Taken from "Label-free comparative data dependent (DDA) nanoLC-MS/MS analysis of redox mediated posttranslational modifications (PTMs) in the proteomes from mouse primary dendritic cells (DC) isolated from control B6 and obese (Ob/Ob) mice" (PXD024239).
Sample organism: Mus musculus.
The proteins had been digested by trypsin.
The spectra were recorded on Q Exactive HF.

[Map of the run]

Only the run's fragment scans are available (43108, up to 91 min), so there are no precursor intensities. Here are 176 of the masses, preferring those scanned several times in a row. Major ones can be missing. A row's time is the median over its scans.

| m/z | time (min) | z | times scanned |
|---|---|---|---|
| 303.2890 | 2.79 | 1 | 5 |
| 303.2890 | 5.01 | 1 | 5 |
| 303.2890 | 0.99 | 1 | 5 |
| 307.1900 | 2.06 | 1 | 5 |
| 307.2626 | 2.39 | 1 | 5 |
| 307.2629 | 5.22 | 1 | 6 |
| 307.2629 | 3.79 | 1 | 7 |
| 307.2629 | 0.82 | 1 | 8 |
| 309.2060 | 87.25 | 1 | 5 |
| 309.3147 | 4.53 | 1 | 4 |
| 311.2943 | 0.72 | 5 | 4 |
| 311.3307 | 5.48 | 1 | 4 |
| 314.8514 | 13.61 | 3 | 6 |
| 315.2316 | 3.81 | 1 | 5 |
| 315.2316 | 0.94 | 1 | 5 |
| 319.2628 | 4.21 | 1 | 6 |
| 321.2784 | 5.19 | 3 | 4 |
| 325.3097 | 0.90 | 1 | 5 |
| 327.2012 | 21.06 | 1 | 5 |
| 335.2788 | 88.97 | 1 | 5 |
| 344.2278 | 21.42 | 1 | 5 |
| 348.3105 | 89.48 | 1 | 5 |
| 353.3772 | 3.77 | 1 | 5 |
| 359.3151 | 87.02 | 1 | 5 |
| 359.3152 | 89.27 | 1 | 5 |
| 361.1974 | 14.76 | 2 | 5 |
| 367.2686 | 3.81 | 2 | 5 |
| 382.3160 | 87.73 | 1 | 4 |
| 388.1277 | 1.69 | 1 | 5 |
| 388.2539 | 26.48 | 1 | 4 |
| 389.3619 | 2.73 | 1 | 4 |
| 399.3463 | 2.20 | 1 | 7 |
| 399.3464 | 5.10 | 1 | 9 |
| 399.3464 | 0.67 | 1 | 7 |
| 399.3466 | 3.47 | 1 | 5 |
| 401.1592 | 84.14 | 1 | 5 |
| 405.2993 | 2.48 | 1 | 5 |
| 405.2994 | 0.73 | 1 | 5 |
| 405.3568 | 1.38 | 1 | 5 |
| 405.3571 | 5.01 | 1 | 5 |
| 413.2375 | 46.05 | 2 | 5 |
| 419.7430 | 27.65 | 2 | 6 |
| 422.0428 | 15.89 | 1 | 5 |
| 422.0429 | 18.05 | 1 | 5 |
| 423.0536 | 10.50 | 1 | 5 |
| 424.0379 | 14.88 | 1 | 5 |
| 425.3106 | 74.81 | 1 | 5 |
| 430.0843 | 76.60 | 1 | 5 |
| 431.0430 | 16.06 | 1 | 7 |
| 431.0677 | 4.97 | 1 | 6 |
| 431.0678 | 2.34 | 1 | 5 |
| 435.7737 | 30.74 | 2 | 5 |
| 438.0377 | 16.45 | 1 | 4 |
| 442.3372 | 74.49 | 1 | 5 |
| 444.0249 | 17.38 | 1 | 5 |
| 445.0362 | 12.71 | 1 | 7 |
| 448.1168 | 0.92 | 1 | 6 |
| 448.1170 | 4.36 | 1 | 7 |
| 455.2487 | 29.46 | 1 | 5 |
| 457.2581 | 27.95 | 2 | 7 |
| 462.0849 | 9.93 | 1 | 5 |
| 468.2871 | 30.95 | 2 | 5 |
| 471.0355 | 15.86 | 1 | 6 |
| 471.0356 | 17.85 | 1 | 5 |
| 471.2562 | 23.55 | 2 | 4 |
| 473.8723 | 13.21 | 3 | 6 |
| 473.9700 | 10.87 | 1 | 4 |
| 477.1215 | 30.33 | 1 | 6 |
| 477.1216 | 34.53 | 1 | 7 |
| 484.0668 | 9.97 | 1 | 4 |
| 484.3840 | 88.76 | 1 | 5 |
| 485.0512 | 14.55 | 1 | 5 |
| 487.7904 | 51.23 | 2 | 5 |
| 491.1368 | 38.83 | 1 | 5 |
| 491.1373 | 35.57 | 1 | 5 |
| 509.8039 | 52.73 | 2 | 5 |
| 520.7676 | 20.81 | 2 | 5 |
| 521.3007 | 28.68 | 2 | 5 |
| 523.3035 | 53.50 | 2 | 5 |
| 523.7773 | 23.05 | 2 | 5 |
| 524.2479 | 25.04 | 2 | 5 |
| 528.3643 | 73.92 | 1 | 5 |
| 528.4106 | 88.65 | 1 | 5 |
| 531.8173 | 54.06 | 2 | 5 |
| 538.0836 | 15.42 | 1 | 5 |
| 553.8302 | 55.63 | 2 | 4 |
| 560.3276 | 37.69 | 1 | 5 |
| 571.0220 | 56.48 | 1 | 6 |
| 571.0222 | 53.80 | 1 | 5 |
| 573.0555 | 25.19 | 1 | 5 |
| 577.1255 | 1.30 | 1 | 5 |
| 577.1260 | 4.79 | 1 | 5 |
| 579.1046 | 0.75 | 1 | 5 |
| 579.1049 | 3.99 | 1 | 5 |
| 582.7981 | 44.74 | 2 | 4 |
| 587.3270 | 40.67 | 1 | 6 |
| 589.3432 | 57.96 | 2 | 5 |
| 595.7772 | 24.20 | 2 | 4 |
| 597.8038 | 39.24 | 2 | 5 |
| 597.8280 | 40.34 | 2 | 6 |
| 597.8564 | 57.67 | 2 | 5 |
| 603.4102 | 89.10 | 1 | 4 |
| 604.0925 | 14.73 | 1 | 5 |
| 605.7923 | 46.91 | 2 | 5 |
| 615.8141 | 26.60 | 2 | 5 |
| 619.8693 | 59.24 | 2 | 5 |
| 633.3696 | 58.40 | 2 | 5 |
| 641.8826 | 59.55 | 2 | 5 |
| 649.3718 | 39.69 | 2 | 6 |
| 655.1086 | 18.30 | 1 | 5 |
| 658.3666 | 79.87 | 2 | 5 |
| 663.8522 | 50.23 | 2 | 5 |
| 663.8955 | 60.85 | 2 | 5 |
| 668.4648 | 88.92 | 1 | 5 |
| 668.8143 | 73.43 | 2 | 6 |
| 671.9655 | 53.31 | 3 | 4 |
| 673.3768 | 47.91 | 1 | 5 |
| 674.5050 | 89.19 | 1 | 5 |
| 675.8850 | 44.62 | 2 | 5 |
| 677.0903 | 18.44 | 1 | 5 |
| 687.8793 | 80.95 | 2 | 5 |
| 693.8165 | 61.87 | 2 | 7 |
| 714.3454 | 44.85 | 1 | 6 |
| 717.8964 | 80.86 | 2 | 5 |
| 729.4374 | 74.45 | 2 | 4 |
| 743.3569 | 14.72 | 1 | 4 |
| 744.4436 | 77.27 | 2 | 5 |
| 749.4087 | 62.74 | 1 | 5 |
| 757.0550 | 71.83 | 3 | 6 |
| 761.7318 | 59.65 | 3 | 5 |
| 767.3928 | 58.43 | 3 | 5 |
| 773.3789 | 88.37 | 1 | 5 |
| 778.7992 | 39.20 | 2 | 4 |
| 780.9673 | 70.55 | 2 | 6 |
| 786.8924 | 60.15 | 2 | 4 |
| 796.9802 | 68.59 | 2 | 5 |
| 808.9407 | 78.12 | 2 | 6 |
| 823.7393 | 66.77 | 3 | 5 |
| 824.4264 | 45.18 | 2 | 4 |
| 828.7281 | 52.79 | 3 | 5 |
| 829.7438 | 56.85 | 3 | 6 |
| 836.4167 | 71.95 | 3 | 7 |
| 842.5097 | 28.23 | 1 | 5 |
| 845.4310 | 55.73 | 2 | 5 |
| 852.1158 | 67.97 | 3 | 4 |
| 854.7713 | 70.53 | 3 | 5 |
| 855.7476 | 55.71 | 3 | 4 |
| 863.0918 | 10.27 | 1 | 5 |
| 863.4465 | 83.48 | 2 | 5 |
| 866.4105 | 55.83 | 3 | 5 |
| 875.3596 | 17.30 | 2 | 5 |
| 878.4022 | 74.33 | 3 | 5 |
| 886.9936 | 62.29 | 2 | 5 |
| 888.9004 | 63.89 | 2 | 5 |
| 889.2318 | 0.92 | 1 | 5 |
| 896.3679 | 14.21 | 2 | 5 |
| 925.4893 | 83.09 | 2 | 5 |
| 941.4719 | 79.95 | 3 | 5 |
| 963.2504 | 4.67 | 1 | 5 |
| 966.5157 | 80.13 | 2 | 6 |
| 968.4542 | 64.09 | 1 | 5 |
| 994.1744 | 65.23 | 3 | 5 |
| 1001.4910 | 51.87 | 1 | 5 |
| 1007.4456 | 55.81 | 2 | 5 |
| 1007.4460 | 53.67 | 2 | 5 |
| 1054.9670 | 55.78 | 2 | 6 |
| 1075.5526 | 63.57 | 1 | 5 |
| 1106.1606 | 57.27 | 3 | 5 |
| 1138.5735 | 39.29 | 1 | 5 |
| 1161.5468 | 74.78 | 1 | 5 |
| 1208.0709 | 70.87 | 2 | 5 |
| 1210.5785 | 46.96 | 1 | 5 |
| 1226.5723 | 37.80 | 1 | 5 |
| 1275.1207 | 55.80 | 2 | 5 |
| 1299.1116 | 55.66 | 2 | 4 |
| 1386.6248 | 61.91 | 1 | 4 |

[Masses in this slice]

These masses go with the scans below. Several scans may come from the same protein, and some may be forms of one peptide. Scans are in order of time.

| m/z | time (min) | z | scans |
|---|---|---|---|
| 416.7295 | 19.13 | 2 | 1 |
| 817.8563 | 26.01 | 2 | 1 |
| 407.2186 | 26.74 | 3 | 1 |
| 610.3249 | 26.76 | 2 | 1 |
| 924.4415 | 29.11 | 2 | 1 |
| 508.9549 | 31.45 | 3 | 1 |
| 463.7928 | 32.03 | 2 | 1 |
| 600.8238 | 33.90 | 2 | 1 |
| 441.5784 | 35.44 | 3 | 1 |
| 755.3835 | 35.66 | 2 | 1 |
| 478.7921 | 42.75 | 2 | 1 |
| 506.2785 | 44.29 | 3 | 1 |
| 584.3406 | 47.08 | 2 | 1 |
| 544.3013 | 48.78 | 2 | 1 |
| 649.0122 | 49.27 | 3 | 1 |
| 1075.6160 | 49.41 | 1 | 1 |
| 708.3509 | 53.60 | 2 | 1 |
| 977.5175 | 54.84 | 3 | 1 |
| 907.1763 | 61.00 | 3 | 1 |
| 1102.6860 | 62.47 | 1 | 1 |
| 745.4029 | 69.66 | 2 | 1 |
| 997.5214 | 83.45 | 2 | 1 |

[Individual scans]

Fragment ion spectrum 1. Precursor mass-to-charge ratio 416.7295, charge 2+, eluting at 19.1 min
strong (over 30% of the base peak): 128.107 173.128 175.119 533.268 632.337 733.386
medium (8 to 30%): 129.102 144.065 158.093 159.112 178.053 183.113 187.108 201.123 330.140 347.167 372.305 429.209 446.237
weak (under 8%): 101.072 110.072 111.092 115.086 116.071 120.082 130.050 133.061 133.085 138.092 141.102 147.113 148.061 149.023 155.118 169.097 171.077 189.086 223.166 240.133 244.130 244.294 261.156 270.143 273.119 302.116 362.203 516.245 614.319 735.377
First choice: VTVSVGDR
Confidence in the match: 99%
Protein: Nuclear pore membrane glycoprotein 210 (Nup210, Q9QY81)
Fragment matches: 533.268 is y5, 632.337 is y6, 175.119 is y1, 173.128 is a2, 733.386 is y7, 183.113 is b2-H2O, 201.123 is b2, 446.237 is y4, 330.140 is y3-NH3, 158.093 is y1-NH3, 347.167 is y3, 187.108 is VS internal, 159.112 is VS-CO internal, 429.209 is y4-NH3, 516.245 is y5-NH3, 169.097 is VS-H2O internal, 273.119 is y2-NH3, 244.130 is SVG internal

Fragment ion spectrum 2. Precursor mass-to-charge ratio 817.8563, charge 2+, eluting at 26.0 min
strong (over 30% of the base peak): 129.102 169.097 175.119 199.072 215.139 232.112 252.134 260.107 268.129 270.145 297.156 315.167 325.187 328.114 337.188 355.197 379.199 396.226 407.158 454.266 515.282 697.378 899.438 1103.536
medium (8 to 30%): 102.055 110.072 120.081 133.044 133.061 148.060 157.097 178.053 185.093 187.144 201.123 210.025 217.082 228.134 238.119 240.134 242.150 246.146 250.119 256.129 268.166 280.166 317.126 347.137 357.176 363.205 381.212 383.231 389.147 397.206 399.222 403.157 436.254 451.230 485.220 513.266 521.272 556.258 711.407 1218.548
First choice: DTEAN[Deamidated]GFSDSHNALR
Confidence in the match: 65%
Protein: Nuclear pore membrane glycoprotein 210 (Nup210, Q9QY81), if the peptide is right
Fragment matches: 697.378 is y6, 899.438 is y8, 199.072 is b2-H2O, 1103.536 is y10, 407.158 is N[Deamidated]GFS internal, 328.114 is b3-H2O, 175.119 is y1, 1218.548 is y11, 102.055 is E immonium, 217.082 is b2, 110.072 is H immonium, 120.081 is F immonium

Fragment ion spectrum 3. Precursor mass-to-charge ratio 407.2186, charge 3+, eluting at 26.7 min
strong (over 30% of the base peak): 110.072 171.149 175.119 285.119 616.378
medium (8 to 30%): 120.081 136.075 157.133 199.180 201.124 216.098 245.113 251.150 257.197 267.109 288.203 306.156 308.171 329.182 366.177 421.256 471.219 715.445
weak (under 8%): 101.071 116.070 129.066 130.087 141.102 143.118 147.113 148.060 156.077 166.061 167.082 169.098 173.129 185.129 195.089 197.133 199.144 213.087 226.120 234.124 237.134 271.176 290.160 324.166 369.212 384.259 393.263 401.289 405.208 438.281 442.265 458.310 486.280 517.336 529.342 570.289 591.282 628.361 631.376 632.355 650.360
First choice: LHGLQTVSVHE
Confidence in the match: 99%
Protein: Nuclear pore membrane glycoprotein 210 (Nup210, Q9QY81)
Fragment matches: 110.072 is H immonium, 285.119 is y2, 251.150 is b2, 308.171 is b3, 471.219 is y4, 366.177 is y3-H2O, 421.256 is b4, 267.109 is y2-H2O, 329.182 is QTV internal, 306.156 is SVH-H2O internal, 101.071 is Q immonium, 148.060 is y1, 324.166 is SVH internal, 393.263 is a4, 442.265 is LQTV internal, 290.160 is b3-H2O, 650.360 is b6, 570.289 is y5, 632.355 is b6-H2O

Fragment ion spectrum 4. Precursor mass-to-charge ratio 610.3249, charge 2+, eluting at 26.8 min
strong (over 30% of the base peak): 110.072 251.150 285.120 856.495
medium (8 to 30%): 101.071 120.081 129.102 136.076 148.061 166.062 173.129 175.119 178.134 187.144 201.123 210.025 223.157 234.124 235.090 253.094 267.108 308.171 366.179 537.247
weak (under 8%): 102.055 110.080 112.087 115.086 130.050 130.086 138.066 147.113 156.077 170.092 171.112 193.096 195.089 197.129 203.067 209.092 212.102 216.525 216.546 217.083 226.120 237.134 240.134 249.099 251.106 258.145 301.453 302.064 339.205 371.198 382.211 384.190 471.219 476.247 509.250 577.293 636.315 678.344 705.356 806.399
The same neutral mass as scan 3, at another charge and at about the same time. Recurring here: that scan's b2, b3, y1, y2 and y4.
First choice: LHGLQTVSVHE
Confidence in the match: 99%
Protein: Nuclear pore membrane glycoprotein 210 (Nup210, Q9QY81)
Fragment matches: 110.072 is H immonium, 251.150 is b2, 285.120 is y2, 308.171 is b3, 148.061 is y1, 223.157 is a2, 173.129 is TV-CO internal, 267.108 is y2-H2O, 201.123 is TV internal, 101.071 is Q immonium, 366.179 is y3-H2O, 130.050 is y1-H2O, 471.219 is y4, 384.190 is y3, 237.134 is VH internal, 102.055 is E immonium, 171.112 is GL internal, 476.247 is y9-H2O^2+, 195.089 is HG internal

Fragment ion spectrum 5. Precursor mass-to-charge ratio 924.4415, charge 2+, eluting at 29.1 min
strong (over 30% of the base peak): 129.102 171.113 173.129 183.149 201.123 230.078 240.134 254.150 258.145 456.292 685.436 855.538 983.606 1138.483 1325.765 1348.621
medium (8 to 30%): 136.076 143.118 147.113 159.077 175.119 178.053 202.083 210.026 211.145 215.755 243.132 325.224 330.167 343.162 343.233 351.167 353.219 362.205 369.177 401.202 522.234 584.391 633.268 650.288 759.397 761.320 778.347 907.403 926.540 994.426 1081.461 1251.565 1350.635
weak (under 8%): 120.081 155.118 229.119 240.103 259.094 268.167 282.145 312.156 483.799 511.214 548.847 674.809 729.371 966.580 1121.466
First choice: VASIEPLGSSEQQC[Carbamidomethyl]SQK
Confidence in the match: 99%
Protein: Nuclear pore membrane glycoprotein 210 (Nup210, Q9QY81)
Fragment matches: 1138.483 is y10, 240.134 is b3-H2O, 258.145 is b3, 1348.621 is y12, 171.113 is b2, 129.102 is y1-H2O, 522.234 is y4, 330.167 is SIE internal, 994.426 is y8, 401.202 is ASIE internal, 907.403 is y7, 1081.461 is y9, 143.118 is a2, 778.347 is y6, 147.113 is y1, 362.205 is y3, 761.320 is y6-NH3, 1251.565 is y11, 650.288 is y5, 633.268 is y5-NH3, 353.219 is b4-H2O, 1121.466 is y10-NH3, 674.809 is y12^2+, 268.167 is PLG internal, 312.156 is SIE-H2O internal

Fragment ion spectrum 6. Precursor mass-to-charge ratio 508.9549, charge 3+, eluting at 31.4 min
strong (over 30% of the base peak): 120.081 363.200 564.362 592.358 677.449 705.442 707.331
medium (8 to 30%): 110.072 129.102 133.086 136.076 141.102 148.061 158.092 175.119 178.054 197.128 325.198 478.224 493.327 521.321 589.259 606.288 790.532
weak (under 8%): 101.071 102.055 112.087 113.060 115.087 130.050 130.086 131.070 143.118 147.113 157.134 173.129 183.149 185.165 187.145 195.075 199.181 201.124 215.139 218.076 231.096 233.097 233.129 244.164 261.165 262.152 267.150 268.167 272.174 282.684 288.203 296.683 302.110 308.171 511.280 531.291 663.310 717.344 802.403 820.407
First choice: PARPVAILTQDTSR
Confidence in the match: 99%
Protein: Nuclear pore membrane glycoprotein 210 (Nup210, Q9QY81)
Fragment matches: 592.358 is b6, 705.442 is b7, 677.449 is a7, 707.331 is y6, 363.200 is y3, 564.362 is a6, 175.119 is y1, 606.288 is y5, 478.224 is y4, 493.327 is a5, 325.198 is b3, 589.259 is y5-NH3, 521.321 is b5, 141.102 is a2, 197.128 is PV internal, 158.092 is y1-NH3, 187.145 is LT-CO internal, 101.071 is Q immonium, 215.139 is LT internal, 296.683 is b6^2+, 262.152 is y2, 802.403 is y7-H2O, 308.171 is b3-NH3, 112.087 is R-NH3 immonium, 261.165 is b5^2+, 268.167 is PVA internal

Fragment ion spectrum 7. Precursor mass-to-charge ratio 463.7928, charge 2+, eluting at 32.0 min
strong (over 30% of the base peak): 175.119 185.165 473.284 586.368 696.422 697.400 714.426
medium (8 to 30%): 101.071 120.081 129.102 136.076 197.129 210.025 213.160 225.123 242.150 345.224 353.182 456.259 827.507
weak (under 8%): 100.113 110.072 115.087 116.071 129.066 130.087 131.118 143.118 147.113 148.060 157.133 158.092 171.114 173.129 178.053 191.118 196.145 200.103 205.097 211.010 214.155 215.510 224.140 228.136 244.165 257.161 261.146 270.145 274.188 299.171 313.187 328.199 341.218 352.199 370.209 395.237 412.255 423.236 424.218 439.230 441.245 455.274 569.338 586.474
First choice: VLQLQAVR
Confidence in the match: 99%
Protein: Nuclear pore membrane glycoprotein 210 (Nup210, Q9QY81)
Fragment matches: 714.426 is y6, 586.368 is y5, 185.165 is a2, 473.284 is y4, 175.119 is y1, 697.400 is y6-NH3, 101.071 is Q immonium, 242.150 is LQ internal, 345.224 is y3, 827.507 is y7, 213.160 is b2, 456.259 is y4-NH3, 158.092 is y1-NH3, 274.188 is y2, 455.274 is y4-H2O, 171.114 is AV internal, 313.187 is LQA internal, 328.199 is y3-NH3, 257.161 is y2-NH3, 341.218 is b3, 143.118 is AV-CO internal, 214.155 is LQ-CO internal, 569.338 is y5-NH3, 441.245 is QLQA internal, 370.209 is QLQ internal, 200.103 is QA internal, 412.255 is LQAV internal, 299.171 is QAV internal

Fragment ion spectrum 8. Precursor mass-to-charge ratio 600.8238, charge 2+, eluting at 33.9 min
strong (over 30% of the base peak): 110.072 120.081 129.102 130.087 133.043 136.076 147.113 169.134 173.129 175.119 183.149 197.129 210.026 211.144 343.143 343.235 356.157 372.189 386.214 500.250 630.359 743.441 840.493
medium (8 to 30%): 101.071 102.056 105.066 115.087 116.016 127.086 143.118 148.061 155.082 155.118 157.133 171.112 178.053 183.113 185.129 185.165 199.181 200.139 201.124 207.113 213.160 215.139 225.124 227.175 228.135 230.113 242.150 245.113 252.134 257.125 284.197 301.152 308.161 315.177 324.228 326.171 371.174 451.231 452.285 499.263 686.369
First choice: LSC[Carbamidomethyl]PLLQQNK
Confidence in the match: 99%
Protein: Nuclear pore membrane glycoprotein 210 (Nup210, Q9QY81)
Fragment matches: 129.102 is y1-H2O, 133.043 is C(cam) immonium, 840.493 is y7, 147.113 is y1, 630.359 is y5, 500.250 is y4-NH3, 173.129 is a2, 343.143 is b3-H2O, 130.087 is y1-NH3, 372.189 is y3-NH3, 743.441 is y6, 201.124 is b2, 499.263 is y4-H2O, 101.071 is Q immonium, 324.228 is PLL internal, 183.113 is b2-H2O, 371.174 is C[Carbamidomethyl]PL internal, 452.285 is PLLQ internal

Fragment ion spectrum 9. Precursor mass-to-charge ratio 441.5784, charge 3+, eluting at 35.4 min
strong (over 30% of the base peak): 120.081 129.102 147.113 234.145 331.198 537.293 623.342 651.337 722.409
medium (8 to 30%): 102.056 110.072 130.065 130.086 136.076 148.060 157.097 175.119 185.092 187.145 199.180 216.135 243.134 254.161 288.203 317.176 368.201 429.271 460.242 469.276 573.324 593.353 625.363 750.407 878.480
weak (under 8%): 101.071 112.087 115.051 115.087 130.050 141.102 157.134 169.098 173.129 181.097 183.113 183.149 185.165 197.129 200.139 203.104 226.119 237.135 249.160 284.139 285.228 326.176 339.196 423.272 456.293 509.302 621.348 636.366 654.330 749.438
First choice: GGPRPWVLEPSK
Confidence in the match: 99%
Protein: Nuclear pore membrane glycoprotein 210 (Nup210, Q9QY81)
Fragment matches: 331.198 is y3, 623.342 is a6, 651.337 is b6, 722.409 is a7, 129.102 is y1-H2O, 234.145 is y2, 537.293 is PRPW internal, 147.113 is y1, 130.086 is y1-NH3, 750.407 is b7, 573.324 is y5, 368.201 is b4, 216.135 is y2-H2O, 157.097 is y3-H2O^2+, 460.242 is y4, 102.056 is E immonium, 115.051 is b2, 636.366 is PRPWV internal, 112.087 is R-NH3 immonium, 326.176 is b6^2+

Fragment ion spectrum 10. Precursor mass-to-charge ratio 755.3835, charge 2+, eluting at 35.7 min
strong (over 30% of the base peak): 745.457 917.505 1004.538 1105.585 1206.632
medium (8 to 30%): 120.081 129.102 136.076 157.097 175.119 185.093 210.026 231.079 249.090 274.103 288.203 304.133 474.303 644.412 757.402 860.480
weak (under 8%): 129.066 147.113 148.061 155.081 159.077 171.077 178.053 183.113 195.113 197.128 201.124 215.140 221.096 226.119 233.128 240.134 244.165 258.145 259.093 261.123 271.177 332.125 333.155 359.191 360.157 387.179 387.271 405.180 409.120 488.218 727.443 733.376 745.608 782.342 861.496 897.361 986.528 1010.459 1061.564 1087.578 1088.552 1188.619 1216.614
First choice: GVM[Oxidation]TTSGDTGLSVIR
Confidence in the match: 99%
Protein: Nuclear pore membrane glycoprotein 210 (Nup210, Q9QY81)
Fragment matches: 1004.538 is y10, 745.457 is y7, 917.505 is y9, 1206.632 is y12, 1105.585 is y11, 129.102 is a2, 157.097 is b2, 644.412 is y6, 175.119 is y1, 304.133 is b3, 249.090 is M[Oxidation]T internal, 474.303 is y4, 231.079 is M[Oxidation]T-H2O internal, 274.103 is GDT internal, 860.480 is y8, 288.203 is y2, 240.134 is b3-CH4SO, 1188.619 is y12-H2O, 1087.578 is y11-H2O, 359.191 is TGLS internal, 986.528 is y10-H2O, 183.113 is LS-H2O internal, 201.124 is LS internal, 159.077 is TG internal, 727.443 is y7-H2O, 488.218 is b5-H2O, 405.180 is b4, 387.271 is y3, 271.177 is y2-NH3, 221.096 is M[Oxidation]T-CO internal, 258.145 is GLS internal, 1088.552 is y11-NH3

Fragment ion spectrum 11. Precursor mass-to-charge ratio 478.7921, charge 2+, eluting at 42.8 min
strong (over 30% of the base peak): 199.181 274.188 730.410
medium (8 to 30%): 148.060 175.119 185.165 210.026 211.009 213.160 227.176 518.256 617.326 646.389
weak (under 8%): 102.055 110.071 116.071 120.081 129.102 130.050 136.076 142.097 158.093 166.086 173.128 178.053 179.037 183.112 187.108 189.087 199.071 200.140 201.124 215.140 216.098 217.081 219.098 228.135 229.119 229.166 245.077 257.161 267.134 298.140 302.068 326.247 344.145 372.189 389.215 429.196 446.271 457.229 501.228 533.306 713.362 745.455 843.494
First choice: LILVEDVR
Confidence in the match: 99%
Protein: Nuclear pore membrane glycoprotein 210 (Nup210, Q9QY81)
Fragment matches: 274.188 is y2, 199.181 is a2, 730.410 is y6, 175.119 is y1, 617.326 is y5, 227.176 is b2, 185.165 is LV-CO internal, 213.160 is LV internal, 518.256 is y4, 257.161 is y2-NH3, 158.093 is y1-NH3, 389.215 is y3, 843.494 is y7, 457.229 is LVED internal, 201.124 is VE-CO internal, 344.145 is VED internal, 229.119 is VE internal, 102.055 is E immonium, 501.228 is y4-NH3, 372.189 is y3-NH3, 245.077 is ED internal, 326.247 is ILV internal, 217.081 is ED-CO internal

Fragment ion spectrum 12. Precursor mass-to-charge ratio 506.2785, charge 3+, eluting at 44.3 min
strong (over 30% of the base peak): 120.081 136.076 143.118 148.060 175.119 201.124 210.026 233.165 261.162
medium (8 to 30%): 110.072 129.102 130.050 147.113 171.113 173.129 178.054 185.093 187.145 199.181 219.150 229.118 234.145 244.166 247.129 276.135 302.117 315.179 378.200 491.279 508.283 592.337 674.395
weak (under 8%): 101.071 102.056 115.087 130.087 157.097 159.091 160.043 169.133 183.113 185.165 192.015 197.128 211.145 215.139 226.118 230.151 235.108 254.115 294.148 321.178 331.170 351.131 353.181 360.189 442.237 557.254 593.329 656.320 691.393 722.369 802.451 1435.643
First choice: AVDPSSVAVVTLGSSK
Confidence in the match: 99%
Protein: Nuclear pore membrane glycoprotein 210 (Nup210, Q9QY81)
Fragment matches: 143.118 is a2, 129.102 is y1-H2O, 378.200 is y4, 592.337 is y6, 147.113 is y1, 171.113 is b2, 491.279 is y5, 234.145 is y2, 656.320 is b7, 691.393 is y7, 360.189 is y4-H2O, 557.254 is b6, 321.178 is y3, 130.087 is y1-NH3

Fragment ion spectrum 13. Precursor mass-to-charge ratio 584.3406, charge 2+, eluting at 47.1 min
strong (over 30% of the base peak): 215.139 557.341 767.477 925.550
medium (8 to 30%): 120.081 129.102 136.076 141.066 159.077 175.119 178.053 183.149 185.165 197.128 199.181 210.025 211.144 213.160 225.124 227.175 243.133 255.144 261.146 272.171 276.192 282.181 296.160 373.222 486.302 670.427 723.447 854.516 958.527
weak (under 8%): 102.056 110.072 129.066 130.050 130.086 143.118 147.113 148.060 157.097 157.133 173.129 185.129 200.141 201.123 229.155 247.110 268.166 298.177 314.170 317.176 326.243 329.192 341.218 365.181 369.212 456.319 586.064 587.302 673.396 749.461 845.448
First choice: ELASPLALTPR
Confidence in the match: 99%
Protein: Nuclear pore membrane glycoprotein 210 (Nup210, Q9QY81)
Fragment matches: 767.477 is y7, 215.139 is a2, 557.341 is y5, 925.550 is y9, 670.427 is y6, 854.516 is y8, 183.149 is PL-CO internal, 243.133 is b2, 272.171 is y2, 255.144 is y2-NH3, 282.181 is PLA internal, 175.119 is y1, 211.144 is PL internal, 486.302 is y4, 373.222 is y3, 225.124 is b2-H2O, 159.077 is AS internal, 296.160 is b3-H2O, 141.066 is AS-H2O internal, 102.056 is a1, 185.129 is LA internal, 157.133 is LA-CO internal, 749.461 is y7-H2O, 314.170 is b3, 369.212 is LASP internal, 298.177 is SPL internal

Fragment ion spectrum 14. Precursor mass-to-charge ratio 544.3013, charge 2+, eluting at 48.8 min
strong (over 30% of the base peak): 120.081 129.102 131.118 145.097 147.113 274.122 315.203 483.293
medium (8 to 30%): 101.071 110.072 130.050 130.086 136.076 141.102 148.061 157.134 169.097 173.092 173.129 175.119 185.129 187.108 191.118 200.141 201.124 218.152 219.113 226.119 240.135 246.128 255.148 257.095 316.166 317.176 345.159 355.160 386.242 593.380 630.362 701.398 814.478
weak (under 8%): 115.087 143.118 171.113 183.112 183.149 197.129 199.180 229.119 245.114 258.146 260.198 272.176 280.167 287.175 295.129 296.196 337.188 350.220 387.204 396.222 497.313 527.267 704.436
First choice: LC[Carbamidomethyl]LAFPAPAK
Confidence in the match: 99%
Protein: Nuclear pore membrane glycoprotein 210 (Nup210, Q9QY81)
Fragment matches: 315.203 is y3, 120.081 is F immonium, 483.293 is y5, 274.122 is b2, 147.113 is y1, 129.102 is y1-H2O, 246.128 is a2, 630.362 is y6, 814.478 is y8, 169.097 is PA internal, 701.398 is y7, 157.134 is LA-CO internal, 345.159 is C[Carbamidomethyl]LA internal, 201.124 is y2-NH3, 130.086 is y1-NH3, 191.118 is AF-CO internal, 240.135 is APA internal, 218.152 is y2, 316.166 is AFP internal, 219.113 is AF internal, 141.102 is PA-CO internal, 386.242 is y4, 200.141 is y2-H2O, 185.129 is LA internal, 337.188 is PAPA internal, 387.204 is b3

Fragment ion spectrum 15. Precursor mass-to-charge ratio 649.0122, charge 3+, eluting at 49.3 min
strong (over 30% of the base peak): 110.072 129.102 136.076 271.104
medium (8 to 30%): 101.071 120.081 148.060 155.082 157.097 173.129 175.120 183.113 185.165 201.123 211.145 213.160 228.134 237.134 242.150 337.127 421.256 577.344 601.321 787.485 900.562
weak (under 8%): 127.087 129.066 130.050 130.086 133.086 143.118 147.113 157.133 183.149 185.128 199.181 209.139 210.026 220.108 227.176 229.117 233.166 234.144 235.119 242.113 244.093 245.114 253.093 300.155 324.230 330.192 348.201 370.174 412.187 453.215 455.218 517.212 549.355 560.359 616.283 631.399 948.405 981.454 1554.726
First choice: GVALVHPLLPGSSTVM[Oxidation]VHD
Confidence in the match: 99%
Protein: Nuclear pore membrane glycoprotein 210 (Nup210, Q9QY81)
Fragment matches: 129.102 is a2, 110.072 is H immonium, 271.104 is y2, 155.082 is PG internal, 228.134 is b3, 577.344 is b6, 900.562 is b9, 157.097 is b2, 787.485 is b8, 201.123 is TV internal, 237.134 is VH internal, 211.145 is PL internal, 421.256 is ALVH internal, 173.129 is TV-CO internal, 183.113 is TV-H2O internal, 185.165 is LV-CO internal, 213.160 is LV internal, 517.212 is y4, 235.119 is HP internal, 549.355 is a6, 185.128 is AL internal, 183.149 is PL-CO internal, 157.133 is AL-CO internal, 948.405 is y9, 127.087 is PG-CO internal, 253.093 is y2-H2O, 370.174 is y3, 227.176 is LL internal, 199.181 is LL-CO internal, 348.201 is HPL internal, 616.283 is y5, 209.139 is VH-CO internal, 324.230 is PLL internal, 242.113 is PGS internal

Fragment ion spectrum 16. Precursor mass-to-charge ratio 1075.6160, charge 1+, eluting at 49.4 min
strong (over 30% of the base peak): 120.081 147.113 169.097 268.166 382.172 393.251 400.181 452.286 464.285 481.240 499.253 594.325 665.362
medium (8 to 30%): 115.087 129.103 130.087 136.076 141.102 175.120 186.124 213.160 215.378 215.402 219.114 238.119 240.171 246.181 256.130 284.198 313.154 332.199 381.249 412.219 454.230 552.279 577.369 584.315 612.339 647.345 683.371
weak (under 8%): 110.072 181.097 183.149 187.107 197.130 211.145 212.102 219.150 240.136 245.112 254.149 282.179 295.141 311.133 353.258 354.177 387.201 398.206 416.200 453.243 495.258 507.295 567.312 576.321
First choice: SGSPAVLAFVK
Confidence in the match: 99%
Protein: Nuclear pore membrane glycoprotein 210 (Nup210, Q9QY81)
Fragment matches: 268.166 is PAV internal, 481.240 is b6-H2O, 169.097 is PA internal, 400.181 is b5, 464.285 is y4, 499.253 is b6, 382.172 is b5-H2O, 120.081 is F immonium, 665.362 is b8-H2O, 452.286 is PAVLA internal, 147.113 is y1, 393.251 is y3, 594.325 is b7-H2O, 246.181 is y2, 129.103 is y1-H2O, 612.339 is b7, 577.369 is y5, 683.371 is b8, 332.199 is LAF internal, 256.130 is SPA internal, 219.114 is AF internal, 381.249 is PAVL internal, 284.198 is AVL internal, 141.102 is PA-CO internal, 213.160 is VL internal, 238.119 is SPA-H2O internal

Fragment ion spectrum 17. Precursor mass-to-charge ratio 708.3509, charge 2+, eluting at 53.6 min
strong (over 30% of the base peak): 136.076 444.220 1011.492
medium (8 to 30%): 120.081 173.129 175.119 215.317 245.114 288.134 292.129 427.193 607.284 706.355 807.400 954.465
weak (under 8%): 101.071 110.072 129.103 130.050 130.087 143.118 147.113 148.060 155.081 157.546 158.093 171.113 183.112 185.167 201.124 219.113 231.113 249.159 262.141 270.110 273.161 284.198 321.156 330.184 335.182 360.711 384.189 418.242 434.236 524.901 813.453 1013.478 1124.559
First choice: AGYLGFTVYPGDR
Confidence in the match: 99%
Protein: Nuclear pore membrane glycoprotein 210 (Nup210, Q9QY81)
Fragment matches: 136.076 is Y immonium, 1011.492 is y9, 444.220 is y4, 175.119 is y1, 807.400 is y7, 292.129 is b3, 607.284 is y5, 120.081 is F immonium, 173.129 is TV-CO internal, 427.193 is y4-NH3, 706.355 is y6, 954.465 is y8, 201.124 is TV internal, 143.118 is LG-CO internal, 270.110 is PGD internal, 171.113 is LG internal, 101.071 is a2, 183.112 is TV-H2O internal, 158.093 is y1-NH3, 155.081 is PG internal

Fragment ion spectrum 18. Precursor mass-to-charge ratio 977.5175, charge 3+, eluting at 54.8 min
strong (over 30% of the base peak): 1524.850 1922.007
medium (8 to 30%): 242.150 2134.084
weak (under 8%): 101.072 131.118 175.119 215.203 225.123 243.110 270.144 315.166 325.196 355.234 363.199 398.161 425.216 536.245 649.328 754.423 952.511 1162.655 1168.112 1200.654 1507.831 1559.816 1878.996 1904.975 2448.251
First choice: LQLQNSIPDPQGDPARPVAILTQDTSR
Confidence in the match: 90%
Protein: Nuclear pore membrane glycoprotein 210 (Nup210, Q9QY81)
Fragment matches: 1922.007 is y18, 1524.850 is y14, 2134.084 is y20, 242.150 is b2, 1200.654 is y11, 1904.975 is y18-NH3, 363.199 is y3, 225.123 is b2-NH3, 355.234 is b3, 2448.251 is y23, 175.119 is y1, 952.511 is y18-H2O^2+, 315.166 is NSI internal, 101.072 is Q immonium, 243.110 is QN internal, 325.196 is PAR internal, 1507.831 is y14-NH3

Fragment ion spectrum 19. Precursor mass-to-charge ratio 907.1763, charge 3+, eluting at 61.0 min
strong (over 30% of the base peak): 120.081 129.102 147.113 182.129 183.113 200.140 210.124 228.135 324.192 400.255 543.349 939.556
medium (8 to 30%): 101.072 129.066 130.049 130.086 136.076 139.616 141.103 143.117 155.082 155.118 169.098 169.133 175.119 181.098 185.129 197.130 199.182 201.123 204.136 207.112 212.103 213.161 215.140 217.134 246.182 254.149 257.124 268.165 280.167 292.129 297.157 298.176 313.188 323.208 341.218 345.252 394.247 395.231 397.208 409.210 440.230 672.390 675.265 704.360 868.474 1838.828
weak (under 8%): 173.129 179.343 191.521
First choice: QVIALSVGNRPSLSNPFPAVEPTVVK
Confidence in the match: 90%
Protein: Nuclear pore membrane glycoprotein 210 (Nup210, Q9QY81)
Fragment matches: 200.140 is a2, 543.349 is y5, 939.556 is y9, 228.135 is b2, 324.192 is b3-NH3, 183.113 is LS-H2O internal, 210.124 is b2-H2O, 120.081 is F immonium, 129.102 is y1-H2O, 147.113 is y1, 101.072 is a1, 395.231 is b4-NH3, 298.176 is PSL internal, 323.208 is b3-H2O, 341.218 is b3, 280.167 is PSL-H2O internal, 268.165 is PAV internal, 397.208 is PAVE internal, 394.247 is b4-H2O, 185.129 is IA internal, 672.390 is y6, 201.123 is LS internal, 212.103 is NP internal, 213.161 is VI internal, 345.252 is y3, 246.182 is y2, 130.086 is y1-NH3, 141.103 is PA-CO internal, 215.140 is y4-NH3^2+, 169.098 is PA internal, 173.129 is y3^2+

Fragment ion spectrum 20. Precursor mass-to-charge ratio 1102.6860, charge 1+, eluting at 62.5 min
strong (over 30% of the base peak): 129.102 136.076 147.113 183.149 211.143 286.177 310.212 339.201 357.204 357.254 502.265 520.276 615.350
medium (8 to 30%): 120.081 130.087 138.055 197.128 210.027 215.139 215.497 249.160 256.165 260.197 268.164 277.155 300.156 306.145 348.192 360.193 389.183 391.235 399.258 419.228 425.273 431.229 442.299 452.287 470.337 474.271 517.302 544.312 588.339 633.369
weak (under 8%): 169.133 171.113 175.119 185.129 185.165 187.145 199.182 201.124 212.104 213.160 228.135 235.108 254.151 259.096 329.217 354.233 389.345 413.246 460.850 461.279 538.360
First choice: ITLAAYLPLK
Confidence in the match: 99%
Protein: Nuclear pore membrane glycoprotein 210 (Nup210, Q9QY81)
Fragment matches: 357.254 is y3, 147.113 is y1, 286.177 is TLA internal, 615.350 is b6-H2O, 136.076 is Y immonium, 129.102 is y1-H2O, 306.145 is AAY internal, 470.337 is y4, 260.197 is y2, 452.287 is b5-H2O, 215.139 is b2, 399.258 is b4, 268.164 is TLA-H2O internal, 256.165 is LAA internal, 633.369 is b6, 419.228 is LAAY internal, 348.192 is AYL internal, 187.145 is a2

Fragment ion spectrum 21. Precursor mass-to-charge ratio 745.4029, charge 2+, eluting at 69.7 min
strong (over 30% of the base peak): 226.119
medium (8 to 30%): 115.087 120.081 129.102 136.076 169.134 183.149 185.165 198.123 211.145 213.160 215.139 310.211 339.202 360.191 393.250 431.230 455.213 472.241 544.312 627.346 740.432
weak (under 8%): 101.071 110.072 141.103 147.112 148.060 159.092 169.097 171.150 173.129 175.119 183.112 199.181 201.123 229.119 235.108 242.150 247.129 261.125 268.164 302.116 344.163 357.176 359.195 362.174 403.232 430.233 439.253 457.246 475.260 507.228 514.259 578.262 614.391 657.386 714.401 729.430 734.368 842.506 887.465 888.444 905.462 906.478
First choice: LTLM[Oxidation]PVYALPQLD
Confidence in the match: 85%
Protein: Nuclear pore membrane glycoprotein 210 (Nup210, Q9QY81)
Fragment matches: 472.241 is y4, 136.076 is Y immonium, 310.211 is b3-H2O, 215.139 is b2, 455.213 is y4-NH3, 247.129 is y2, 101.071 is Q immonium, 357.176 is y3-H2O, 229.119 is y2-H2O, 475.260 is b4, 457.246 is b4-H2O, 887.465 is b8-H2O

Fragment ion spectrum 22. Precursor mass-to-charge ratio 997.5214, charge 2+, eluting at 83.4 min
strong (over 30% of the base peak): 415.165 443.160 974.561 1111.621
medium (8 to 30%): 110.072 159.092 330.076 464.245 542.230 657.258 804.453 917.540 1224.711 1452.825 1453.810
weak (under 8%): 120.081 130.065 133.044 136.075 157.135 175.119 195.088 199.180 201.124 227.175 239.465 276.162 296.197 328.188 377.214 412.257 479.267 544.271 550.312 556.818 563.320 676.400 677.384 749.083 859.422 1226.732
First choice: C[Pyro-carbamidomethyl]DAIVDLIHGIQIVSTTR
Confidence in the match: 70%
Protein: Nuclear pore membrane glycoprotein 210 (Nup210, Q9QY81), if the peptide is right
Fragment matches: 1111.621 is y10, 974.561 is y9, 443.160 is b4, 415.165 is a4, 1224.711 is y11, 542.230 is b5, 804.453 is y7, 657.258 is b6, 110.072 is H immonium, 917.540 is y8, 1452.825 is y13, 330.076 is b3, 464.245 is y4, 328.188 is IVD internal, 175.119 is y1, 227.175 is LI internal, 676.400 is y6, 563.320 is y5, 199.180 is LI-CO internal, 195.088 is HG internal, 377.214 is y3, 479.267 is y9-NH3^2+, 412.257 is GIQI internal, 276.162 is y2

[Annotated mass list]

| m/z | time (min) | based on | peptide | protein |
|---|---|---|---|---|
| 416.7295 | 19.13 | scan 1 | VTVSVGDR | Nup210 |
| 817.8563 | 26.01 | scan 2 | DTEAN[Deamidated]GFSDSHNALR (uncertain) | Nup210, if the peptide is right |
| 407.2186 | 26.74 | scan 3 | LHGLQTVSVHE | Nup210 |
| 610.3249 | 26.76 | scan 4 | LHGLQTVSVHE | Nup210 |
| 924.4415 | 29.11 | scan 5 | VASIEPLGSSEQQC[Carbamidomethyl]SQK | Nup210 |
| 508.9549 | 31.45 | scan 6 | PARPVAILTQDTSR | Nup210 |
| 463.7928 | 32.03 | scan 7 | VLQLQAVR | Nup210 |
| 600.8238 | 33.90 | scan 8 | LSC[Carbamidomethyl]PLLQQNK | Nup210 |
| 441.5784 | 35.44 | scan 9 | GGPRPWVLEPSK | Nup210 |
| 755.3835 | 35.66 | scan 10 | GVM[Oxidation]TTSGDTGLSVIR | Nup210 |
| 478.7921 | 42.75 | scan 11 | LILVEDVR | Nup210 |
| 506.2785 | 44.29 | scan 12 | AVDPSSVAVVTLGSSK | Nup210 |
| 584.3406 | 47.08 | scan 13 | ELASPLALTPR | Nup210 |
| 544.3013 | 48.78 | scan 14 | LC[Carbamidomethyl]LAFPAPAK | Nup210 |
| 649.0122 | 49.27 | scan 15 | GVALVHPLLPGSSTVM[Oxidation]VHD | Nup210 |
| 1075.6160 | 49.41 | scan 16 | SGSPAVLAFVK | Nup210 |
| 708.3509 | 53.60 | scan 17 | AGYLGFTVYPGDR | Nup210 |
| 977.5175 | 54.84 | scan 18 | LQLQNSIPDPQGDPARPVAILTQDTSR | Nup210 |
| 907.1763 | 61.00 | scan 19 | QVIALSVGNRPSLSNPFPAVEPTVVK | Nup210 |
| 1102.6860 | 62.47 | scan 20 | ITLAAYLPLK | Nup210 |
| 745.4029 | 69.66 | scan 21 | LTLM[Oxidation]PVYALPQLD | Nup210 |
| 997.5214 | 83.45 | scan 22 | C[Pyro-carbamidomethyl]DAIVDLIHGIQIVSTTR (uncertain) | Nup210, if the peptide is right |

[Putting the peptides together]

- Scans 1, 3, 4, 5, 6, 7, 8, 9, 10, 11, 12, 13, 14, 15, 16, 17, 18, 19, 20 and 21: 19 peptides of Nuclear pore membrane glycoprotein 210 (Nup210, Q9QY81). These scans cover residues 63-79, 283-309, 345-357, 501-515, 635-660, 666-677, 718-743, 752-774, 839-849, 889-896, 942-970, 1164-1171, 1577-1584, 1725-1735 and 1836-1846 of its 1886 residues. Scans 2 and 22 may belong here too.